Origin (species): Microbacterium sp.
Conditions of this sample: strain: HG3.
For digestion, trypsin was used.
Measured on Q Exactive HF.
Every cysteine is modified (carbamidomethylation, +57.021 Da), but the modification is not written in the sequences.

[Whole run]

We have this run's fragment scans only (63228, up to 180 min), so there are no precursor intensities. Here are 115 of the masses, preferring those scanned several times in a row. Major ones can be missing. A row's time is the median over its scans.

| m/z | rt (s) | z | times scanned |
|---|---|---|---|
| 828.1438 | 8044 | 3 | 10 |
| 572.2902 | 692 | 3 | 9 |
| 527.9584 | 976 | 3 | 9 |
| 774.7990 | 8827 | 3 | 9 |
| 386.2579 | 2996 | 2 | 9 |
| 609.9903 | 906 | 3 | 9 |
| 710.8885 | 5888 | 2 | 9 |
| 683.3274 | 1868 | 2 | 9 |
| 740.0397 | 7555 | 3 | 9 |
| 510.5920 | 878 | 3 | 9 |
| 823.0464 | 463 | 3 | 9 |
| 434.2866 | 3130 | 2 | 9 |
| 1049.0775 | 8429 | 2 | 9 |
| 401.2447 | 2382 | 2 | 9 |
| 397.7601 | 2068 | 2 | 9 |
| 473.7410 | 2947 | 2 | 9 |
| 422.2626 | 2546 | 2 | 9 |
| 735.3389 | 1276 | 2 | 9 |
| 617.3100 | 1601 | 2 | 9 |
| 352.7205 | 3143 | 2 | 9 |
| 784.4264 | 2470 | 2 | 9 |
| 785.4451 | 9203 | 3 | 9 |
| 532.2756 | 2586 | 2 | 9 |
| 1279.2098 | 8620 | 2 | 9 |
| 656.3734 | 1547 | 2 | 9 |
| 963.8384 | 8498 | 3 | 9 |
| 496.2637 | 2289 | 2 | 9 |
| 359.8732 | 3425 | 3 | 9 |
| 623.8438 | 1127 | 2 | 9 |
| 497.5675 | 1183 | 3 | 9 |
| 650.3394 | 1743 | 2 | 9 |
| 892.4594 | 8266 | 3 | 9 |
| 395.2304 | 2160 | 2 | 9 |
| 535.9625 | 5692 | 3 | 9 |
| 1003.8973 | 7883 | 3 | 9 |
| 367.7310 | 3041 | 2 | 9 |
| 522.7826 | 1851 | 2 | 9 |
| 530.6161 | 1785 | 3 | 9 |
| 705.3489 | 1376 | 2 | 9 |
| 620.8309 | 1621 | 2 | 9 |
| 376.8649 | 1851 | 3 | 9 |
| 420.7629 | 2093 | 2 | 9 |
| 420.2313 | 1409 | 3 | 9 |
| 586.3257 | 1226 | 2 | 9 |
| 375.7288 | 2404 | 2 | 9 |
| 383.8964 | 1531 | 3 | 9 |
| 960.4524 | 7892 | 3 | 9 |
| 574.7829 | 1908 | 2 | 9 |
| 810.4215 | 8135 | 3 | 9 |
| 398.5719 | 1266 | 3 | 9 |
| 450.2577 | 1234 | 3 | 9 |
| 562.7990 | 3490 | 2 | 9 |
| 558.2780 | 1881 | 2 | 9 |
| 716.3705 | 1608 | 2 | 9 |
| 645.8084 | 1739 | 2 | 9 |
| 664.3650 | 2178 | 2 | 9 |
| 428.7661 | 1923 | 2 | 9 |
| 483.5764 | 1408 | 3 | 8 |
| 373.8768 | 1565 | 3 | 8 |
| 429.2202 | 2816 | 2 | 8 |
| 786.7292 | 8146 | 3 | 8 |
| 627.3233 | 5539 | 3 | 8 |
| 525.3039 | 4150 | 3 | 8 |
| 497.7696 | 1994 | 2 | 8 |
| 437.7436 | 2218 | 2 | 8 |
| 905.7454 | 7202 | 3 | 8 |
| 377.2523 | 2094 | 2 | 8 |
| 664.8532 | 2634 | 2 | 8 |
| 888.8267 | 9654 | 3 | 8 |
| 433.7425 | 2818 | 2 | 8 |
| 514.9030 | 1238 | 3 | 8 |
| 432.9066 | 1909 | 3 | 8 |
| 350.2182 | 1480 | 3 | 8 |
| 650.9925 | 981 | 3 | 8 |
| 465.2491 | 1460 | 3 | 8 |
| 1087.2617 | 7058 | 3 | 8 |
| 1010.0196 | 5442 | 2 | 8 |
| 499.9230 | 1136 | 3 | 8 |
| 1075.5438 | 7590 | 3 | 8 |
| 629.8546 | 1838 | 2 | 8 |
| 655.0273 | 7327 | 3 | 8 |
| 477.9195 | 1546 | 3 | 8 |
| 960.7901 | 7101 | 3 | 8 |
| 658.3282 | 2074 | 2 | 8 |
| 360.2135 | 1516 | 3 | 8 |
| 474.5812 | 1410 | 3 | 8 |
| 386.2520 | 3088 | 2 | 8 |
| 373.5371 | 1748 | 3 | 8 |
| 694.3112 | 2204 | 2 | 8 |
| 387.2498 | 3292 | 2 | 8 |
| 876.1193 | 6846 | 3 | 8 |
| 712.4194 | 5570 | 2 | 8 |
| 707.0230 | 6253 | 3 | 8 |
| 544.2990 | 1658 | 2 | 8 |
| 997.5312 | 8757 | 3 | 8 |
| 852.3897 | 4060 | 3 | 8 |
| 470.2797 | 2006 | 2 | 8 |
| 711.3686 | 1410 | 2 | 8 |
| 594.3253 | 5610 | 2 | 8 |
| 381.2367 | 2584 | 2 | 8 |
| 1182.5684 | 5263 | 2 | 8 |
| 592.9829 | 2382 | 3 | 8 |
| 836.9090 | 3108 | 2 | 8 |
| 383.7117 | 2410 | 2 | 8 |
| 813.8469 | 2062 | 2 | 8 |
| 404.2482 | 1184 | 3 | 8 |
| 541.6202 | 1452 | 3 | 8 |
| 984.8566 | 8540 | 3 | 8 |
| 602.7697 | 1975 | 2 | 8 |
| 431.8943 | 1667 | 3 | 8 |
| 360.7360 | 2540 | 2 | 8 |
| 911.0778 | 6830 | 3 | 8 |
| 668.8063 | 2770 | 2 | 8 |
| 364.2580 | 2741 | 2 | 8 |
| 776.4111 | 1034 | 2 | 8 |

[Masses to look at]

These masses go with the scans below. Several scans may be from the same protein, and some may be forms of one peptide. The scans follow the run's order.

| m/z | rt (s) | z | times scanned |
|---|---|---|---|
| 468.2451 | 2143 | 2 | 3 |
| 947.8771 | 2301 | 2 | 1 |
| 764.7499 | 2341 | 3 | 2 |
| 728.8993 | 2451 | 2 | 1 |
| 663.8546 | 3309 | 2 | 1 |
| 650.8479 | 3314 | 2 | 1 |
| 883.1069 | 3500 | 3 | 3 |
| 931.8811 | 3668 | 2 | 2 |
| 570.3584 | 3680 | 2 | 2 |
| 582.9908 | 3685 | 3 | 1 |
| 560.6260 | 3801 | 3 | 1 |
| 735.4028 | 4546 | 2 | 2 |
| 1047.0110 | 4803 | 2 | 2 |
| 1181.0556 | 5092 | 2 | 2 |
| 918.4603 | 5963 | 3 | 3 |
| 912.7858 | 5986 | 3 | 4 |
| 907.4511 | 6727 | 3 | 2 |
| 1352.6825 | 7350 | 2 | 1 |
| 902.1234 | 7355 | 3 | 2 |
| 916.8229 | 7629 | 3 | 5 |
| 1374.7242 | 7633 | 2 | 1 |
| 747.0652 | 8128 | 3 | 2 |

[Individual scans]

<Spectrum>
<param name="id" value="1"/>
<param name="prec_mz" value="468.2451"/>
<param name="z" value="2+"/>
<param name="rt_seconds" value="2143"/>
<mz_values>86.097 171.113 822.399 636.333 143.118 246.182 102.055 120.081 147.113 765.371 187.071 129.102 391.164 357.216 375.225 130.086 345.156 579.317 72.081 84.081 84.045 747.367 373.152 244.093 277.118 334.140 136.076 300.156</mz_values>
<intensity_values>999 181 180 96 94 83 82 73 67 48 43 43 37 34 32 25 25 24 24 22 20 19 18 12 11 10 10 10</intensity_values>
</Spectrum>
Explained peaks:
86.097  Imm-L/I
171.113  b2
822.399  y8
636.333  y6
143.118  a2
246.182  y2
102.055  Imm-E
120.081  Imm-F
147.113  y1
765.371  y7
187.071  GE internal
129.102  y1-H2O
391.164  EGGF internal
357.216  y3-H2O
375.225  y3
130.086  y1-NH3
579.317  y5
72.081  Imm-V
84.081  Imm-K-NH3
84.045  Imm-E-H2O
747.367  y7-H2O
244.093  GEG internal
277.118  FE internal
334.140  GFE internal
300.156  b3
Sequence: LGEGGFEVK
Conf.: 0.99
Protein: ABC transporter ATP-binding protein (NMQ05_06235, A0ACD4B9D9, Microbacterium maritypicum)

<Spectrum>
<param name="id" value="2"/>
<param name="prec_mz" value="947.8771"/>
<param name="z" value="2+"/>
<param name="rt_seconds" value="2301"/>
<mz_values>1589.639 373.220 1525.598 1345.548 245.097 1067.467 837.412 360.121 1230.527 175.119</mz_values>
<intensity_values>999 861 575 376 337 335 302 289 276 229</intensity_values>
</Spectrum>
Explained peaks:
1589.639  y13
373.220  y3
1345.548  y11
245.097  M[+15.9949]P internal
1067.467  y9
837.412  y7
360.121  PM[+15.9949]D internal
1230.527  y10
175.119  y1
Sequence: ASM[+15.9949]PM[+15.9949]DYDDTESFPTR
Conf.: 0.90
Protein: Uncharacterized protein (F6W70_00950, A0AAD3X2V0, Microbacterium maritypicum)

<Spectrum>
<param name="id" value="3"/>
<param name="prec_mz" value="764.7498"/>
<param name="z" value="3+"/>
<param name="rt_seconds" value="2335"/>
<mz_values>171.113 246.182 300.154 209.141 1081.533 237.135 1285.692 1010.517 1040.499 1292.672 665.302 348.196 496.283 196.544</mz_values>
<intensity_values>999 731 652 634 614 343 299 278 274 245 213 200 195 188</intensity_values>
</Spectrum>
Explained peaks:
171.113  b2
246.182  y2
300.154  b3
209.141  VH-CO internal
237.135  VH internal
1285.692  y12
496.283  b5-H2O
Sequence: AVELTVHKEPPRLGEGGFEVK
Conf.: 0.60
Other contenders: something unlisted (prob. 0.40)
Protein: ABC transporter ATP-binding protein (NMQ05_06235, A0ACD4B9D9, Microbacterium maritypicum), if the peptide is right

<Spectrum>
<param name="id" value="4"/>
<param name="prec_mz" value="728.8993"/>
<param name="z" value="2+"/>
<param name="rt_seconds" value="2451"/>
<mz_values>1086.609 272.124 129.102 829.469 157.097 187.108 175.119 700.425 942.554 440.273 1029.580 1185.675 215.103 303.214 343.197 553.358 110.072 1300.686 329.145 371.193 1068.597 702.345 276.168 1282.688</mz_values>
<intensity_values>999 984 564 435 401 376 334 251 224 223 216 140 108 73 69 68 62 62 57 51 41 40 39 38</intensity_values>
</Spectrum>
Explained peaks:
1086.609  y9
272.124  b3
129.102  a2
829.469  y6
157.097  b2
187.108  VD-CO internal
175.119  y1
700.425  y5
942.554  y7
440.273  y3
1029.580  y8
1185.675  y10
215.103  VD internal
303.214  y2
343.197  a4
553.358  y4
110.072  Imm-H
371.193  b4
1068.597  y9-H2O
1282.688  b12
Sequence: GVDVGSIEFIHKR
Conf.: 0.99
Protein: ABC transporter ATP-binding protein (NMQ05_06235, A0ACD4B9D9, Microbacterium maritypicum)

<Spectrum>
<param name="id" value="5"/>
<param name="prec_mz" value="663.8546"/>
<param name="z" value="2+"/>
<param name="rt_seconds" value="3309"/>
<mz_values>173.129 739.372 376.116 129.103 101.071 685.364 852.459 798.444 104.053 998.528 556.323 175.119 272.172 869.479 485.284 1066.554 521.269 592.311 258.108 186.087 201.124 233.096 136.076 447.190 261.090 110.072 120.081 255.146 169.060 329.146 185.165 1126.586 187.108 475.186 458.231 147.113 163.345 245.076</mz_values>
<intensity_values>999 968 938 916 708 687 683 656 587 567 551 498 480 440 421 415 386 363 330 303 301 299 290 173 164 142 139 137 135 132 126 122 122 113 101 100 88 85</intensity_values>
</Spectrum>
Explained peaks:
173.129  a2
101.071  Imm-Q
685.364  y7
852.459  y9-NH3
798.444  y8
998.528  y10
556.323  y6
175.119  y1
272.172  y2
869.479  y9
485.284  y5
258.108  QE internal
186.087  AGG internal
201.124  b2
255.146  y2-NH3
329.146  QEA internal
1126.586  y11
Sequence: SLQEALEAGGVPR
Conf.: 0.99
Likely interfering peptide: MEDVIFAGTSTR, charge 2, m/z 663.82; its peaks: b2 261.090, b3 376.116, b4 475.186, y5 521.269, y7 739.372, y10 1066.554

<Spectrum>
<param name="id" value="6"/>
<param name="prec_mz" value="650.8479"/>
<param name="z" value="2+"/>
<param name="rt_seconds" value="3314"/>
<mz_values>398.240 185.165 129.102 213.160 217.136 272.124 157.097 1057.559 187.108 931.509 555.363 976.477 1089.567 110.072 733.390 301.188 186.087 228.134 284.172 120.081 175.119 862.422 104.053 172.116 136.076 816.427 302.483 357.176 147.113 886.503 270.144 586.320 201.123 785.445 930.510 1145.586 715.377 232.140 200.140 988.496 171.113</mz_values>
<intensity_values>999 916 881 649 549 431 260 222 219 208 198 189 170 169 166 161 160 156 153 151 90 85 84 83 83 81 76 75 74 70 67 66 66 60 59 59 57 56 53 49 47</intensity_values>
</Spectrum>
Against scan 4, the neutral mass is about 156.10 Da lighter. The peaks in common include that scan's b2 and b3. Shifted by that mass: that scan's y2 to 147.113 (y1 here), y3 to 284.172 (y2 here), y9 to 930.510 (y8 here).
Explained peaks:
129.102  a2
272.124  b3
157.097  b2
110.072  Imm-H
284.172  y2
120.081  Imm-F
147.113  y1
930.510  y8
Sequence: GVDVGSIEFIHK
Conf.: 0.90
Protein: ABC transporter ATP-binding protein (NMQ05_06235, A0ACD4B9D9, Microbacterium maritypicum)
Likely interfering peptide: LVINEFSTPPGK, charge 2, m/z 651.36; its peaks: b2 213.160, y3 301.188, y4 398.240, y6 586.320, y7 733.390, y9 976.477

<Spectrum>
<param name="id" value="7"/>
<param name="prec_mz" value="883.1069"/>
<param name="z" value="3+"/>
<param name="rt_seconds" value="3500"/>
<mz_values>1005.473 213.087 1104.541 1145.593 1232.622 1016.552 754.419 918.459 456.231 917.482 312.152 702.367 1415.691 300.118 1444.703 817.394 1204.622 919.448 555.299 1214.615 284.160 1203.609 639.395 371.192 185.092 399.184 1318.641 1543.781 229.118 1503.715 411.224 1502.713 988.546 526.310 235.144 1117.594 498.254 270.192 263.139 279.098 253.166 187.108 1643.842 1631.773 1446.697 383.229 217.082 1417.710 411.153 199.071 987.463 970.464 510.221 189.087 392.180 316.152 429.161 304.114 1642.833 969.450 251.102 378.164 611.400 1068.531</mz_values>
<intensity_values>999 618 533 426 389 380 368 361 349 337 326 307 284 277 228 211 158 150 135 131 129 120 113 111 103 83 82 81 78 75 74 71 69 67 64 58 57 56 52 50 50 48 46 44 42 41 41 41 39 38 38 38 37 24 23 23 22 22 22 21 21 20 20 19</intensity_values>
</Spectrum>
Explained peaks:
1005.473  y9
213.087  PD internal
1104.541  y10
1145.593  b9
1232.622  b10
1016.552  b8
754.419  b6
456.231  y4
917.482  b7
702.367  y6
1415.691  y13
300.118  SPD internal
1444.703  b12
817.394  y7
1204.622  y11 13C
555.299  y5
1214.615  b10-H2O
1203.609  y11
639.395  b5
185.092  SP internal
399.184  SPDV internal
1318.641  y12
1543.781  b13
229.118  ID internal
1503.715  y14 13C
411.224  PDVV internal
1502.713  y14
526.310  b4
235.144  YV-CO internal
1117.594  a9
498.254  PDVVS internal
270.192  b2
263.139  YV internal
279.098  DY internal
253.166  b2-NH3
187.108  VS internal
1631.773  y15
217.082  ES internal
199.071  ES-H2O internal
987.463  y9-H2O
189.087  ST internal
392.180  IDY internal
316.152  VES internal
429.161  ESPD internal
304.114  STD internal
1642.833  b14
251.102  DY-CO internal
378.164  DYV internal
611.400  a5
Sequence: LRQQIDYVESPDVVSTDFVGSHR
Conf.: 0.99
Protein: Glyceraldehyde-3-phosphate dehydrogenase (NMQ05_12475, A0ACD4B3L6, Microbacterium maritypicum)

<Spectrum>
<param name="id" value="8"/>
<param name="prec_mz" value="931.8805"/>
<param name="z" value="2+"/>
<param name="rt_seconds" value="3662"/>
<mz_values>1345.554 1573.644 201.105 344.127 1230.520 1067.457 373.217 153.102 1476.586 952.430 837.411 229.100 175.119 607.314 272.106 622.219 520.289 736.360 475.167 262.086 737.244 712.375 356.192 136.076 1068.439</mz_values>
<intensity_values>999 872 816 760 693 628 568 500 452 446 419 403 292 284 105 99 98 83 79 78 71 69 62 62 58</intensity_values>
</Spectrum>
Relative to scan 2, this peptide measures about 31.99 Da lighter. Recurring here: scan 2's y1, y3, y7, y9, y10 and y11.
Explained peaks:
1345.554  y11
1573.644  y13
201.105  MP-CO internal
344.127  PMD internal
1230.520  y10
1067.457  y9
373.217  y3
1476.586  y12
952.430  y8
837.411  y7
229.100  MP internal
175.119  y1
607.314  y5
272.106  b3-H2O
622.219  PMDYD internal
520.289  y4
736.360  y6
475.167  MPMD internal
737.244  PMDYDD internal
356.192  y3-NH3
136.076  Imm-Y
Sequence: ASMPMDYDDTESFPTR
Conf.: 0.99
Protein: Uncharacterized protein (F6W70_00950, A0AAD3X2V0, Microbacterium maritypicum)

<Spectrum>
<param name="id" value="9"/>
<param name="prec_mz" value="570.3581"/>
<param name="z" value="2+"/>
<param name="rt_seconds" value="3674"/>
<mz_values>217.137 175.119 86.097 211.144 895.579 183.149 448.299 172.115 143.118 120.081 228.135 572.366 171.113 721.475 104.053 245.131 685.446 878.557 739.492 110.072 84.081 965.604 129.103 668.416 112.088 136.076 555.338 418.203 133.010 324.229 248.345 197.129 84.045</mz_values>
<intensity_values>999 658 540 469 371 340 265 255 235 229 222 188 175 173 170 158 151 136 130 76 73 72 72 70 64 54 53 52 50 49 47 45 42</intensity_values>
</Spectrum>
Explained peaks:
217.137  a2
175.119  y1
86.097  Imm-L/I
211.144  IP internal
895.579  y8
183.149  IP-CO internal
448.299  y8++
143.118  IG-CO internal
572.366  y5
171.113  IG internal
104.053  Imm-M
245.131  b2
685.446  y6
878.557  y8-NH3
965.604  b9
668.416  y6-NH3
112.088  Imm-R-NH3
555.338  y5-NH3
324.229  IPL internal
Sequence: MIPLIGALRR
Conf.: 0.90
Protein: Glyceraldehyde-3-phosphate dehydrogenase (NMQ05_12475, A0ACD4B3L6, Microbacterium maritypicum)

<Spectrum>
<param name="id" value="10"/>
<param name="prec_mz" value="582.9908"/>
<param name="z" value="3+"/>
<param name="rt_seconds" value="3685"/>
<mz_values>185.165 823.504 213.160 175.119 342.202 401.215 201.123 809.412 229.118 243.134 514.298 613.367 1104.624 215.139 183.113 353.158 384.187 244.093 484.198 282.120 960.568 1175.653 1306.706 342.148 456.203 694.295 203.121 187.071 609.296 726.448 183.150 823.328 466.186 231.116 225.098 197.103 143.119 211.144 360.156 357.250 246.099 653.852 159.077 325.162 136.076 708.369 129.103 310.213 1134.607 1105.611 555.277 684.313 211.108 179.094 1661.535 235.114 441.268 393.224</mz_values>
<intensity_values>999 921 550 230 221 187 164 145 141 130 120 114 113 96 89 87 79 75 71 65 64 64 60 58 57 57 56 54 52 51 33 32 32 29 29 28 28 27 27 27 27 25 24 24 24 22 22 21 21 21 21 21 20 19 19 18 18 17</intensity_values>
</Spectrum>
Explained peaks:
185.165  a2
823.504  y7
213.160  b2
175.119  y1
342.202  b3
401.215  y3
201.123  EV-CO internal
229.118  EV internal
243.134  LE internal
514.298  y4
613.367  y5
1104.624  y10
215.139  LE-CO internal
353.158  AGSH internal
384.187  y3-NH3
282.120  GSH internal
960.568  y8
1175.653  y11
1306.706  y12
342.148  EVM-H2O internal
203.121  VM-CO internal
726.448  y6
183.150  PI-CO internal
231.116  VM internal
225.098  SH internal
197.103  SH-CO internal
211.144  PI internal
360.156  EVM internal
653.852  y12++
310.213  PIV internal
1134.607  b11
211.108  EV-H2O internal
441.268  b4
Sequence: VLEVMAGSHPIVLPER
Conf.: 0.99
Protein: Glyceraldehyde-3-phosphate dehydrogenase (NMQ05_12475, A0ACD4B3L6, Microbacterium maritypicum)
Likely interfering peptide: DAGITVTDFAR, charge 2, m/z 583.30; its peaks: b2 187.071, b3 244.093, y3 393.224, y5 609.296, y6 708.369, y7 809.412

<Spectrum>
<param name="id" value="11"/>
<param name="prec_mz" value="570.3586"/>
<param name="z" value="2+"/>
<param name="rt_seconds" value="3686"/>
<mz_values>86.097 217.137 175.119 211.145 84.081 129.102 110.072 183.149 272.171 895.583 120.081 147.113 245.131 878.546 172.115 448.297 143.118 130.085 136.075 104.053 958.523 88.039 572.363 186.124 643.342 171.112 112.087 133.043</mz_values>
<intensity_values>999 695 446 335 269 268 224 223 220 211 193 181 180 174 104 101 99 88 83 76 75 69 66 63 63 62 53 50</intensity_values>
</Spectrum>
The same precursor as scan 9 and at about the same time. Shared peaks include that scan's b2, y1, y5, y8 and y8++.
Explained peaks:
86.097  Imm-L/I
217.137  a2
175.119  y1
211.145  IP internal
183.149  IP-CO internal
895.583  y8
245.131  b2
448.297  y8++
143.118  IG-CO internal
104.053  Imm-M
572.363  y5
171.112  IG internal
112.087  Imm-R-NH3
Sequence: MIPLIGALRR
Conf.: 0.90
Protein: Glyceraldehyde-3-phosphate dehydrogenase (NMQ05_12475, A0ACD4B3L6, Microbacterium maritypicum)

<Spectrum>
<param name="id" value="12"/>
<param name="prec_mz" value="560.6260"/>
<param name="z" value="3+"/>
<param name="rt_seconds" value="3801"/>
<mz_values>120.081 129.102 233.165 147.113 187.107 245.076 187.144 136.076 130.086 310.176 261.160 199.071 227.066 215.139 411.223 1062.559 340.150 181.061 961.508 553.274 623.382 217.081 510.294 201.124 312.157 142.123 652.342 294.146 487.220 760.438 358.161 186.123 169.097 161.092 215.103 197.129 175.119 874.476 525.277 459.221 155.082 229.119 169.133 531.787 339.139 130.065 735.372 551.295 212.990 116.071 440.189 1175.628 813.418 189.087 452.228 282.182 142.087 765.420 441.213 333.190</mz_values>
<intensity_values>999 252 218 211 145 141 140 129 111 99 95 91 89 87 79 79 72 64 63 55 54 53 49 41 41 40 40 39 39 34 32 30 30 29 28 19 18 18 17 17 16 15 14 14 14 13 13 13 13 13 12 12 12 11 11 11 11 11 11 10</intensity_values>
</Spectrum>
Explained peaks:
120.081  Imm-F
129.102  y1-H2O
233.165  LF-CO internal
147.113  y1
245.076  b2
187.144  LT-CO internal
136.076  Imm-Y
130.086  y1-NH3
310.176  y2
261.160  LF internal
227.066  b2-H2O
215.139  LT internal
411.223  y3
1062.559  y9
340.150  b3-H2O
961.508  y8
623.382  y5
217.081  a2
510.294  y4
201.124  VT internal
487.220  b4-H2O
760.438  y6
358.161  b3
161.092  TS-CO internal
197.129  LT-H2O internal
874.476  y7
229.119  DL internal
531.787  y9++
339.139  SNH internal
440.189  TSNH internal
1175.628  y10
189.087  TS internal
452.228  SNHL internal
Sequence: EDLFLTSNHLVTYK
Conf.: 0.99

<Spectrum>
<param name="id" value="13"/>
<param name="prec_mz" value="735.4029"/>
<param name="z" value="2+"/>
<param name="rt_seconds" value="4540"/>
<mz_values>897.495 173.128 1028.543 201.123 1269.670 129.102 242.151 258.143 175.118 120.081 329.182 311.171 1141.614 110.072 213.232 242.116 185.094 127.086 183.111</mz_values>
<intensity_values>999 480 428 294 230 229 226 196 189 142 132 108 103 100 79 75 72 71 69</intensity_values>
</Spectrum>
Explained peaks:
897.495  y8
173.128  a2
1028.543  y9
201.123  b2
1269.670  y12
242.151  GAI internal
258.143  b3
175.118  y1
329.182  b4
311.171  b4-H2O
1141.614  y10
183.111  b2-H2O
Sequence: TVGAIMPVNMPLAR
Conf.: 0.90

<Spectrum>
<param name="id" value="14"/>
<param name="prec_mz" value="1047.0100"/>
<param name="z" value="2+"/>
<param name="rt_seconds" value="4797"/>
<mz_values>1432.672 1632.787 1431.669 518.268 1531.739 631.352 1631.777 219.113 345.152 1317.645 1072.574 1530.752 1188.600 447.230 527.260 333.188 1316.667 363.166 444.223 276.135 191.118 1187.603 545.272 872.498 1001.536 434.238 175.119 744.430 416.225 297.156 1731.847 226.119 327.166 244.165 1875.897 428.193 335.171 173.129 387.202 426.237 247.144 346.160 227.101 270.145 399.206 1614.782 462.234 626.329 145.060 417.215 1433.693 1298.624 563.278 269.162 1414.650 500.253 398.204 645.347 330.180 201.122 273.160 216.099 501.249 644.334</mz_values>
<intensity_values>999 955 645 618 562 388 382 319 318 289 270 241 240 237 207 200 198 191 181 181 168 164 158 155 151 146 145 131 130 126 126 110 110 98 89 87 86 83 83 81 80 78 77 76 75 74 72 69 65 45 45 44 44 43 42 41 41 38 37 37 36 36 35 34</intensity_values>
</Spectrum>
Explained peaks:
1432.672  y13 13C
1431.669  y13
518.268  y5
631.352  y6
1631.777  y15
219.113  b2
345.152  b4-H2O
1072.574  y10
1530.752  y14
1188.600  y11 13C
447.230  y4
333.188  y3
363.166  b4
444.223  b5-H2O
276.135  b3
191.118  a2
1187.603  y11
545.272  b6-H2O
872.498  y8
1001.536  y9
434.238  a5
175.119  y1
744.430  y7
335.171  a4
173.129  VT-CO internal
462.234  b5
145.060  GS internal
1298.624  y12-H2O
563.278  b6
1414.650  y13-NH3
500.253  y5-H2O
201.122  VT internal
216.099  AGS internal
644.334  b7-H2O
Sequence: FAGSVTVDEDAEQIIANGTR
Conf.: 0.99
Protein: Glyceraldehyde-3-phosphate dehydrogenase (NMQ05_12475, A0ACD4B3L6, Microbacterium maritypicum)

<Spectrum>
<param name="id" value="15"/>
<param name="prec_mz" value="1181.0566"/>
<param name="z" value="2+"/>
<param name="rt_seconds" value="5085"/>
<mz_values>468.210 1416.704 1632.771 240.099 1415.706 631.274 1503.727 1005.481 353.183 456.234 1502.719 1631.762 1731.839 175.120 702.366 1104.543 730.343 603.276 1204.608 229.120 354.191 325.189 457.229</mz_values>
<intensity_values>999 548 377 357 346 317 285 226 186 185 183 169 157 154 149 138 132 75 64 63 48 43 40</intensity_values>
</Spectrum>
Compared with scan 7, this peptide measures about 286.20 Da lighter. Recurring here: scan 7's y4, y6, y9, y10, y13, y14 and y15. Shifted by that mass: that scan's b6 to 468.210 (b4 here), b7 to 631.274 (b5 here), b8 to 730.343 (b6 here).
Explained peaks:
468.210  b4
1416.704  y13 13C
240.099  b2
1415.706  y13
631.274  b5
1503.727  y14 13C
1005.481  y9
353.183  b3
456.234  y4
1502.719  y14
1631.762  y15
175.120  y1
702.366  y6
1104.543  y10
730.343  b6
603.276  a5
229.120  ID internal
325.189  a3
Sequence: [-17.0265]-QQIDYVESPDVVSTDFVGSHR
Conf.: 0.99
Protein: Glyceraldehyde-3-phosphate dehydrogenase (NMQ05_12475, A0ACD4B3L6, Microbacterium maritypicum)

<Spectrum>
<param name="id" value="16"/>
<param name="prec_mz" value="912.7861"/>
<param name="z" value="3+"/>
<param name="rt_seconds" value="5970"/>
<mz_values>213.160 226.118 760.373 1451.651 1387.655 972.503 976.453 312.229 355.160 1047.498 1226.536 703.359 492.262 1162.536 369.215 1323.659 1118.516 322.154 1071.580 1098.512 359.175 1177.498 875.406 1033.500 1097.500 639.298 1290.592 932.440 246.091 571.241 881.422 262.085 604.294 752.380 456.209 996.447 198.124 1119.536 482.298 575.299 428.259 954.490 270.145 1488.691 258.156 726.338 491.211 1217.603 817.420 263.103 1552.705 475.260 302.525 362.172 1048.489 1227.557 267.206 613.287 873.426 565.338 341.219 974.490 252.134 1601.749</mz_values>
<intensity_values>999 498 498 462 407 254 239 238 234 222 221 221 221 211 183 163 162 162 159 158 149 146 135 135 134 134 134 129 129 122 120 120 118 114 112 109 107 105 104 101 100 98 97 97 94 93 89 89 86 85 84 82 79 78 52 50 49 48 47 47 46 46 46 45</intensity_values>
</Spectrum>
Explained peaks:
213.160  b2
1451.651  y12
1387.655  y12-CH4SO
972.503  b9
312.229  b3
355.160  PQE internal
1226.536  y10
703.359  b6
492.262  y4
1162.536  y10-CH4SO
369.215  PTAV internal
322.154  y2
1071.580  b10
1098.512  y9 13C
1033.500  y9-CH4SO
1097.500  y9
639.298  y5
571.241  PQETD internal
881.422  y7
752.380  y6
456.209  TPQE internal
996.447  y8
482.298  PTAVL internal
575.299  y5-CH4SO
428.259  y4-CH4SO
954.490  b9-H2O
270.145  PTA internal
258.156  y2-CH4SO
726.338  y12++
491.211  VFDE internal
817.420  y7-CH4SO
1552.705  y13
362.172  VFD internal
252.134  PTA-H2O internal
Sequence: VLVFDEPTAVLTPQETDELM[+15.9949]GIM[+15.9949]R
Conf.: 0.99
Protein: a variant or close relative of ABC transporter ATP-binding protein (NMQ05_06235, A0ACD4B9D9, Microbacterium maritypicum)

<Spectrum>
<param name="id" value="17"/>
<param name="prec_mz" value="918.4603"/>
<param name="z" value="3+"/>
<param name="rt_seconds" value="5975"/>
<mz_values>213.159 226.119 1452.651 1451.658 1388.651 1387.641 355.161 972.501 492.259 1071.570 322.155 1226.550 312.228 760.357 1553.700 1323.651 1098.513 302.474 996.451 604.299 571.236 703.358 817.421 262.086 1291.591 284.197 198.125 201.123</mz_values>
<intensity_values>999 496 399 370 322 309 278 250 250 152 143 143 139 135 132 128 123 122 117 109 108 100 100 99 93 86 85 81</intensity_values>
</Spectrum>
Explained peaks:
213.159  b2
355.161  PQE internal
972.501  b9
1071.570  b10
322.155  y2
312.228  b3
571.236  PQETD internal
703.358  b6
284.197  AVL internal
Sequence: VLVFDEPTAVLTPQETDELMSIM[+15.9949]R isolated at M+3
Conf.: 0.55
Other contenders: VLVFDEPTAVLTPQETDELM[+15.9949]SIMR isolated at M+3 (prob. 0.30); VLVFDEPTAVLTPQ[+0.9840]ETDELMSIM[+15.9949]R isolated at M+2 (prob. 0.05)
Protein: ABC transporter ATP-binding protein (NMQ05_06235, A0ACD4B9D9, Microbacterium maritypicum)

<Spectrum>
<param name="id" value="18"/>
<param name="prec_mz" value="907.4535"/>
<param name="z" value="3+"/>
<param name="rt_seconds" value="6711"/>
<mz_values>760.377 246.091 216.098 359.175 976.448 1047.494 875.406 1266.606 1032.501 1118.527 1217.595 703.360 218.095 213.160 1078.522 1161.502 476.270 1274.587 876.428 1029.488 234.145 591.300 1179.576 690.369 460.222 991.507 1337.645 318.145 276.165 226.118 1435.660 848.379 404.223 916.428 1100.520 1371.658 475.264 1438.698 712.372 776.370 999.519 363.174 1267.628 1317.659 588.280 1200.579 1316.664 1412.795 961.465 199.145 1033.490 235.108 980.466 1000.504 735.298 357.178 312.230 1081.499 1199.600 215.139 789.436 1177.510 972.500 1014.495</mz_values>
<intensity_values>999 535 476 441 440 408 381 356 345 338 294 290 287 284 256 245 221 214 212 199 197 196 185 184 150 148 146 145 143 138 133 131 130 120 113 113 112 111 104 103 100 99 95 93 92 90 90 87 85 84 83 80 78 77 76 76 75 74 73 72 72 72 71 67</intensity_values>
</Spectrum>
Explained peaks:
760.377  y7
246.091  b2
359.175  b3
976.448  y9
1047.494  y10
875.406  y8
1118.527  y11
1217.595  y12
703.360  y6
218.095  a2
213.160  LV internal
1029.488  y10-H2O
460.222  b4
276.165  y2
404.223  y3
1100.520  y11-H2O
475.264  y4
1317.659  y13 13C
588.280  b6
1200.579  y12-NH3
1316.664  y13
199.145  VV internal
357.178  DGAI internal
312.230  LVV internal
1199.600  y12-H2O
215.139  IT internal
1177.510  b12
Sequence: NMITGAAQM[+15.9949]DGAILVVAATDGPMAQTR isolated at M+1
Conf.: 0.90
Protein: Elongation factor Tu (tuf, A0ACD4B3X4, Microbacterium maritypicum)

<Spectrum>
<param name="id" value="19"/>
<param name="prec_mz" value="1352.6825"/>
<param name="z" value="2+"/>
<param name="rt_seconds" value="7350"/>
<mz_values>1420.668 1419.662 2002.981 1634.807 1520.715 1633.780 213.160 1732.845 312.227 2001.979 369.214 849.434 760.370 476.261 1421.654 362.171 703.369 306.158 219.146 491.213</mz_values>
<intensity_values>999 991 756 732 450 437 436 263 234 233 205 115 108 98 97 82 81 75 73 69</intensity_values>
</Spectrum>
Compared with scan 16, the neutral mass is about 31.99 Da lighter. Shared peaks include scan 16's b2, b3 and b6. Shifted by that mass: scan 16's y7 to 849.434, y12 to 1419.662, y13 to 1520.715.
Explained peaks:
1420.668  y12 13C
1419.662  y12
1520.715  y13
1633.780  y14
213.160  b2
1732.845  y15
312.227  b3
2001.979  y18
369.214  PTAV internal
849.434  y7
476.261  y4
362.171  VFD internal
703.369  b6
306.158  y2
491.213  VFDE internal
Sequence: VLVFDEPTAVLTPQETDELMGIMR
Conf.: 0.90
Protein: a variant or close relative of ABC transporter ATP-binding protein (NMQ05_06235, A0ACD4B9D9, Microbacterium maritypicum)

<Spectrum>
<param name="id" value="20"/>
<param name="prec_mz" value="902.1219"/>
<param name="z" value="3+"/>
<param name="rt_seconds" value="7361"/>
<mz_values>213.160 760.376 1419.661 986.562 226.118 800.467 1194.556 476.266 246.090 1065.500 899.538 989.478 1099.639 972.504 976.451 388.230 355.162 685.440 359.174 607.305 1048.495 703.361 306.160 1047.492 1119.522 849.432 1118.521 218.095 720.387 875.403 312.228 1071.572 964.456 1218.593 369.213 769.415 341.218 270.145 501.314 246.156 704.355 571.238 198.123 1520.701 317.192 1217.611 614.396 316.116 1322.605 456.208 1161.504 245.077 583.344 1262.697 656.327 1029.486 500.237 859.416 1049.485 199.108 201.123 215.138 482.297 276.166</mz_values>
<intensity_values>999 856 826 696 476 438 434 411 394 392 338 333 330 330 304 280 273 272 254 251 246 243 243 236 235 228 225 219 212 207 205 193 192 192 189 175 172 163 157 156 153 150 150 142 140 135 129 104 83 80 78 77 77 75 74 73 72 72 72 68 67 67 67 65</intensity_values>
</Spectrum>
Same neutral mass as scan 19, at another charge and at about the same time. The peaks in common include that scan's b2, b3, b6, y2, y4, y7, y12 and y13.
Explained peaks:
213.160  b2
1419.661  y12
1194.556  y10
476.266  y4
1065.500  y9
972.504  b9
355.162  PQE internal
607.305  y5
1048.495  y9-H2O 13C
703.361  b6
306.160  y2
1047.492  y9-H2O
849.432  y7
720.387  y6
312.228  b3
1071.572  b10
964.456  y8
369.213  PTAV internal
270.145  PTA internal
571.238  PQETD internal
1520.701  y13
1322.605  y11
456.208  TPQE internal
583.344  PTAVLT internal
482.297  PTAVL internal
Sequence: VLVFDEPTAVLTPQETDELMGIMR
Conf.: 0.99
Protein: a variant or close relative of ABC transporter ATP-binding protein (NMQ05_06235, A0ACD4B9D9, Microbacterium maritypicum)
Likely interfering peptide: LADEAVGLGGSTAAETYLSVDALLAAAR, charge 3, m/z 902.47; its peaks: y2 246.156, y3 317.192, y4 388.230, b5 500.237, y5 501.314, y6 614.396, b7 656.327, y7 685.440, y8 800.467, y10 986.562

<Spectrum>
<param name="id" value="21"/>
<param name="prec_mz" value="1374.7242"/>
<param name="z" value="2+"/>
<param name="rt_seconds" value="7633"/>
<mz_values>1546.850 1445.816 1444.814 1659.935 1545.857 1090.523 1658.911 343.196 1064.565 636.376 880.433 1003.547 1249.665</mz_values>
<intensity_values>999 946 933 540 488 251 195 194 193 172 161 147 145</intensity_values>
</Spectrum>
Explained peaks:
1445.816  y14 13C
1444.814  y14
1545.857  y15
1090.523  b11
1658.911  y16
343.196  LSAA internal
1064.565  y10
636.376  y6
880.433  y8
Sequence: ILSAASCTTNAITPVLAAIDEAYGVVK
Conf.: 0.30
Other contenders: IISAASCTTNAITPVLAAIDEAYGVVK (prob. 0.30); something unlisted (prob. 0.40)
Protein: Glyceraldehyde-3-phosphate dehydrogenase (NMQ05_12475, A0ACD4B3L6, Microbacterium maritypicum), if the peptide is right

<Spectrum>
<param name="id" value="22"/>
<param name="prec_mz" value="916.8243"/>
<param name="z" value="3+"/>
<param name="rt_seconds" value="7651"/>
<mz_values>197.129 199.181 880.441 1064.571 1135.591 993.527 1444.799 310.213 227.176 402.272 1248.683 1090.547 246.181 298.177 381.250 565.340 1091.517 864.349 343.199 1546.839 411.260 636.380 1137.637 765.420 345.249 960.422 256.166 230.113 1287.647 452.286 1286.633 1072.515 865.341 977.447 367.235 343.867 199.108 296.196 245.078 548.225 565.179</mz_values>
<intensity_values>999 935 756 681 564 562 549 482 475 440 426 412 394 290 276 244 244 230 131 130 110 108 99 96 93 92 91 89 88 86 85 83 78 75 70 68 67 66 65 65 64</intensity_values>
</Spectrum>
Explained peaks:
197.129  PV internal
199.181  a2
880.441  y8
1064.571  y10
1135.591  y11
993.527  y9
1444.799  y14
310.213  PVL internal
227.176  b2
402.272  y4
1248.683  y12
246.181  y2
298.177  TPV internal
381.250  PVLA internal
565.340  y5
343.199  LSAA internal
411.260  ITPV internal
636.380  y6
765.420  y7
345.249  y3
256.166  LAA internal
230.113  SAA internal
1287.647  b13-NH3
452.286  PVLAA internal
1286.633  b13-H2O
1072.515  b11-H2O
367.235  b4-H2O
199.108  TP internal
296.196  b3-H2O
245.078  DE internal
Sequence: ILSAASCTTNAITPVLAAIDEAYGVVK
Conf.: 0.50
Other contenders: IISAASCTTNAITPVLAAIDEAYGVVK (prob. 0.50)
Protein: Glyceraldehyde-3-phosphate dehydrogenase (NMQ05_12475, A0ACD4B3L6, Microbacterium maritypicum)

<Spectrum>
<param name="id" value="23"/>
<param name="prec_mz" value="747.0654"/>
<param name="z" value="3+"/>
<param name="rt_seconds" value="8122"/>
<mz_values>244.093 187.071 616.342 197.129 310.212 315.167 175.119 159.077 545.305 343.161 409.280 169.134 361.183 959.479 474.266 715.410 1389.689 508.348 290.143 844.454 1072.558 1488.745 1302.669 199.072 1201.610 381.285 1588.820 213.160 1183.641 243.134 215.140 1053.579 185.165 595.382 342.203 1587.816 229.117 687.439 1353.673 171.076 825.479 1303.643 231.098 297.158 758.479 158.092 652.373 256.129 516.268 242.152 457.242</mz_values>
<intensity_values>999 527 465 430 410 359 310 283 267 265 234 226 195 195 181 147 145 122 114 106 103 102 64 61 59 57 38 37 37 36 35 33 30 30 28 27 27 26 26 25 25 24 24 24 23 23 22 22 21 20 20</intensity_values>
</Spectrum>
Explained peaks:
244.093  b3
187.071  b2
616.342  y6
197.129  VP internal
310.212  PVI internal
315.167  a4
175.119  y1
159.077  a2
545.305  y5
343.161  b4
409.280  VPVI internal
169.134  VP-CO internal
361.183  y3
959.479  y9
474.266  y4
715.410  y7
1389.689  y13
508.348  PVIVV internal
290.143  y2
844.454  y8
1072.558  y10
1488.745  y14
1201.610  y11
1588.820  y15 13C
213.160  VI internal
243.134  EL internal
215.140  EL-CO internal
1053.579  y21-H2O++
185.165  VI-CO internal
595.382  PVIVVS internal
1587.816  y15
229.117  LD internal
231.098  TE internal
158.092  y1-NH3
652.373  b7
242.152  VAA internal
457.242  y4-NH3
Sequence: DAGVPVIVVSTELDEVAALADR
Conf.: 0.99
Protein: ABC transporter ATP-binding protein (NMQ05_06235, A0ACD4B9D9, Microbacterium maritypicum)

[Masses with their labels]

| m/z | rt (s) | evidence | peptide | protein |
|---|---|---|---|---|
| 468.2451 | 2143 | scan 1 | LGEGGFEVK | ABC transporter ATP-binding protein (A0ACD4B9D9) |
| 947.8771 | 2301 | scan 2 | ASM[+15.9949]PM[+15.9949]DYDDTESFPTR | Uncharacterized protein (A0AAD3X2V0) |
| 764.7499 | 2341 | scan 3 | AVELTVHKEPPRLGEGGFEVK (uncertain) | ABC transporter ATP-binding protein (A0ACD4B9D9), if the peptide is right |
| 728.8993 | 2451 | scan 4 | GVDVGSIEFIHKR | ABC transporter ATP-binding protein (A0ACD4B9D9) |
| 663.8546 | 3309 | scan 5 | SLQEALEAGGVPR | - |
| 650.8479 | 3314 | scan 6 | GVDVGSIEFIHK | ABC transporter ATP-binding protein (A0ACD4B9D9) |
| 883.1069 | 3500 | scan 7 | LRQQIDYVESPDVVSTDFVGSHR | Glyceraldehyde-3-phosphate dehydrogenase (A0ACD4B3L6) |
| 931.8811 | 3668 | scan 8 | ASMPMDYDDTESFPTR | Uncharacterized protein (A0AAD3X2V0) |
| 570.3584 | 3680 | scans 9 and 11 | MIPLIGALRR | Glyceraldehyde-3-phosphate dehydrogenase (A0ACD4B3L6) |
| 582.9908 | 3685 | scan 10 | VLEVMAGSHPIVLPER | Glyceraldehyde-3-phosphate dehydrogenase (A0ACD4B3L6) |
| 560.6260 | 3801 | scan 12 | EDLFLTSNHLVTYK | - |
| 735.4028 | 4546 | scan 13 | TVGAIMPVNMPLAR | - |
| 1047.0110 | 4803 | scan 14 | FAGSVTVDEDAEQIIANGTR | Glyceraldehyde-3-phosphate dehydrogenase (A0ACD4B3L6) |
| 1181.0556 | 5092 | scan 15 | [-17.0265]-QQIDYVESPDVVSTDFVGSHR | Glyceraldehyde-3-phosphate dehydrogenase (A0ACD4B3L6) |
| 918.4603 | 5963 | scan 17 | VLVFDEPTAVLTPQETDELMSIM[+15.9949]R isolated at M+3 (modification uncertain) | ABC transporter ATP-binding protein (A0ACD4B9D9) |
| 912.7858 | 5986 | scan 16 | VLVFDEPTAVLTPQETDELM[+15.9949]GIM[+15.9949]R | a variant or close relative of ABC transporter ATP-binding protein (A0ACD4B9D9) |
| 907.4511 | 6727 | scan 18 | NMITGAAQM[+15.9949]DGAILVVAATDGPMAQTR isolated at M+1 | tuf |
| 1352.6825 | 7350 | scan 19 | VLVFDEPTAVLTPQETDELMGIMR | a variant or close relative of ABC transporter ATP-binding protein (A0ACD4B9D9) |
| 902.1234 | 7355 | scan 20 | VLVFDEPTAVLTPQETDELMGIMR | a variant or close relative of ABC transporter ATP-binding protein (A0ACD4B9D9) |
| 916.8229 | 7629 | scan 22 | ILSAASCTTNAITPVLAAIDEAYGVVK (I or L uncertain) | Glyceraldehyde-3-phosphate dehydrogenase (A0ACD4B3L6) |
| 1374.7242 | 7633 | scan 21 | ILSAASCTTNAITPVLAAIDEAYGVVK (only a guess) | Glyceraldehyde-3-phosphate dehydrogenase (A0ACD4B3L6), if the peptide is right |
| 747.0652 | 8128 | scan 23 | DAGVPVIVVSTELDEVAALADR | ABC transporter ATP-binding protein (A0ACD4B9D9) |

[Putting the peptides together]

- Scans 1, 4, 6, 16, 17, 19, 20 and 23: 6 peptides of ABC transporter ATP-binding protein (NMQ05_06235, A0ACD4B9D9, Microbacterium maritypicum) or of its close relatives. Scan 3 may belong here too.
- Scans 7, 9, 10, 11, 14, 15 and 22: 6 peptides of Glyceraldehyde-3-phosphate dehydrogenase (NMQ05_12475, A0ACD4B3L6, Microbacterium maritypicum). These scans cover residues 21-30, 183-202, 279-305, 403-425 and 460-475 of its 482 residues. Scan 21 may belong here too.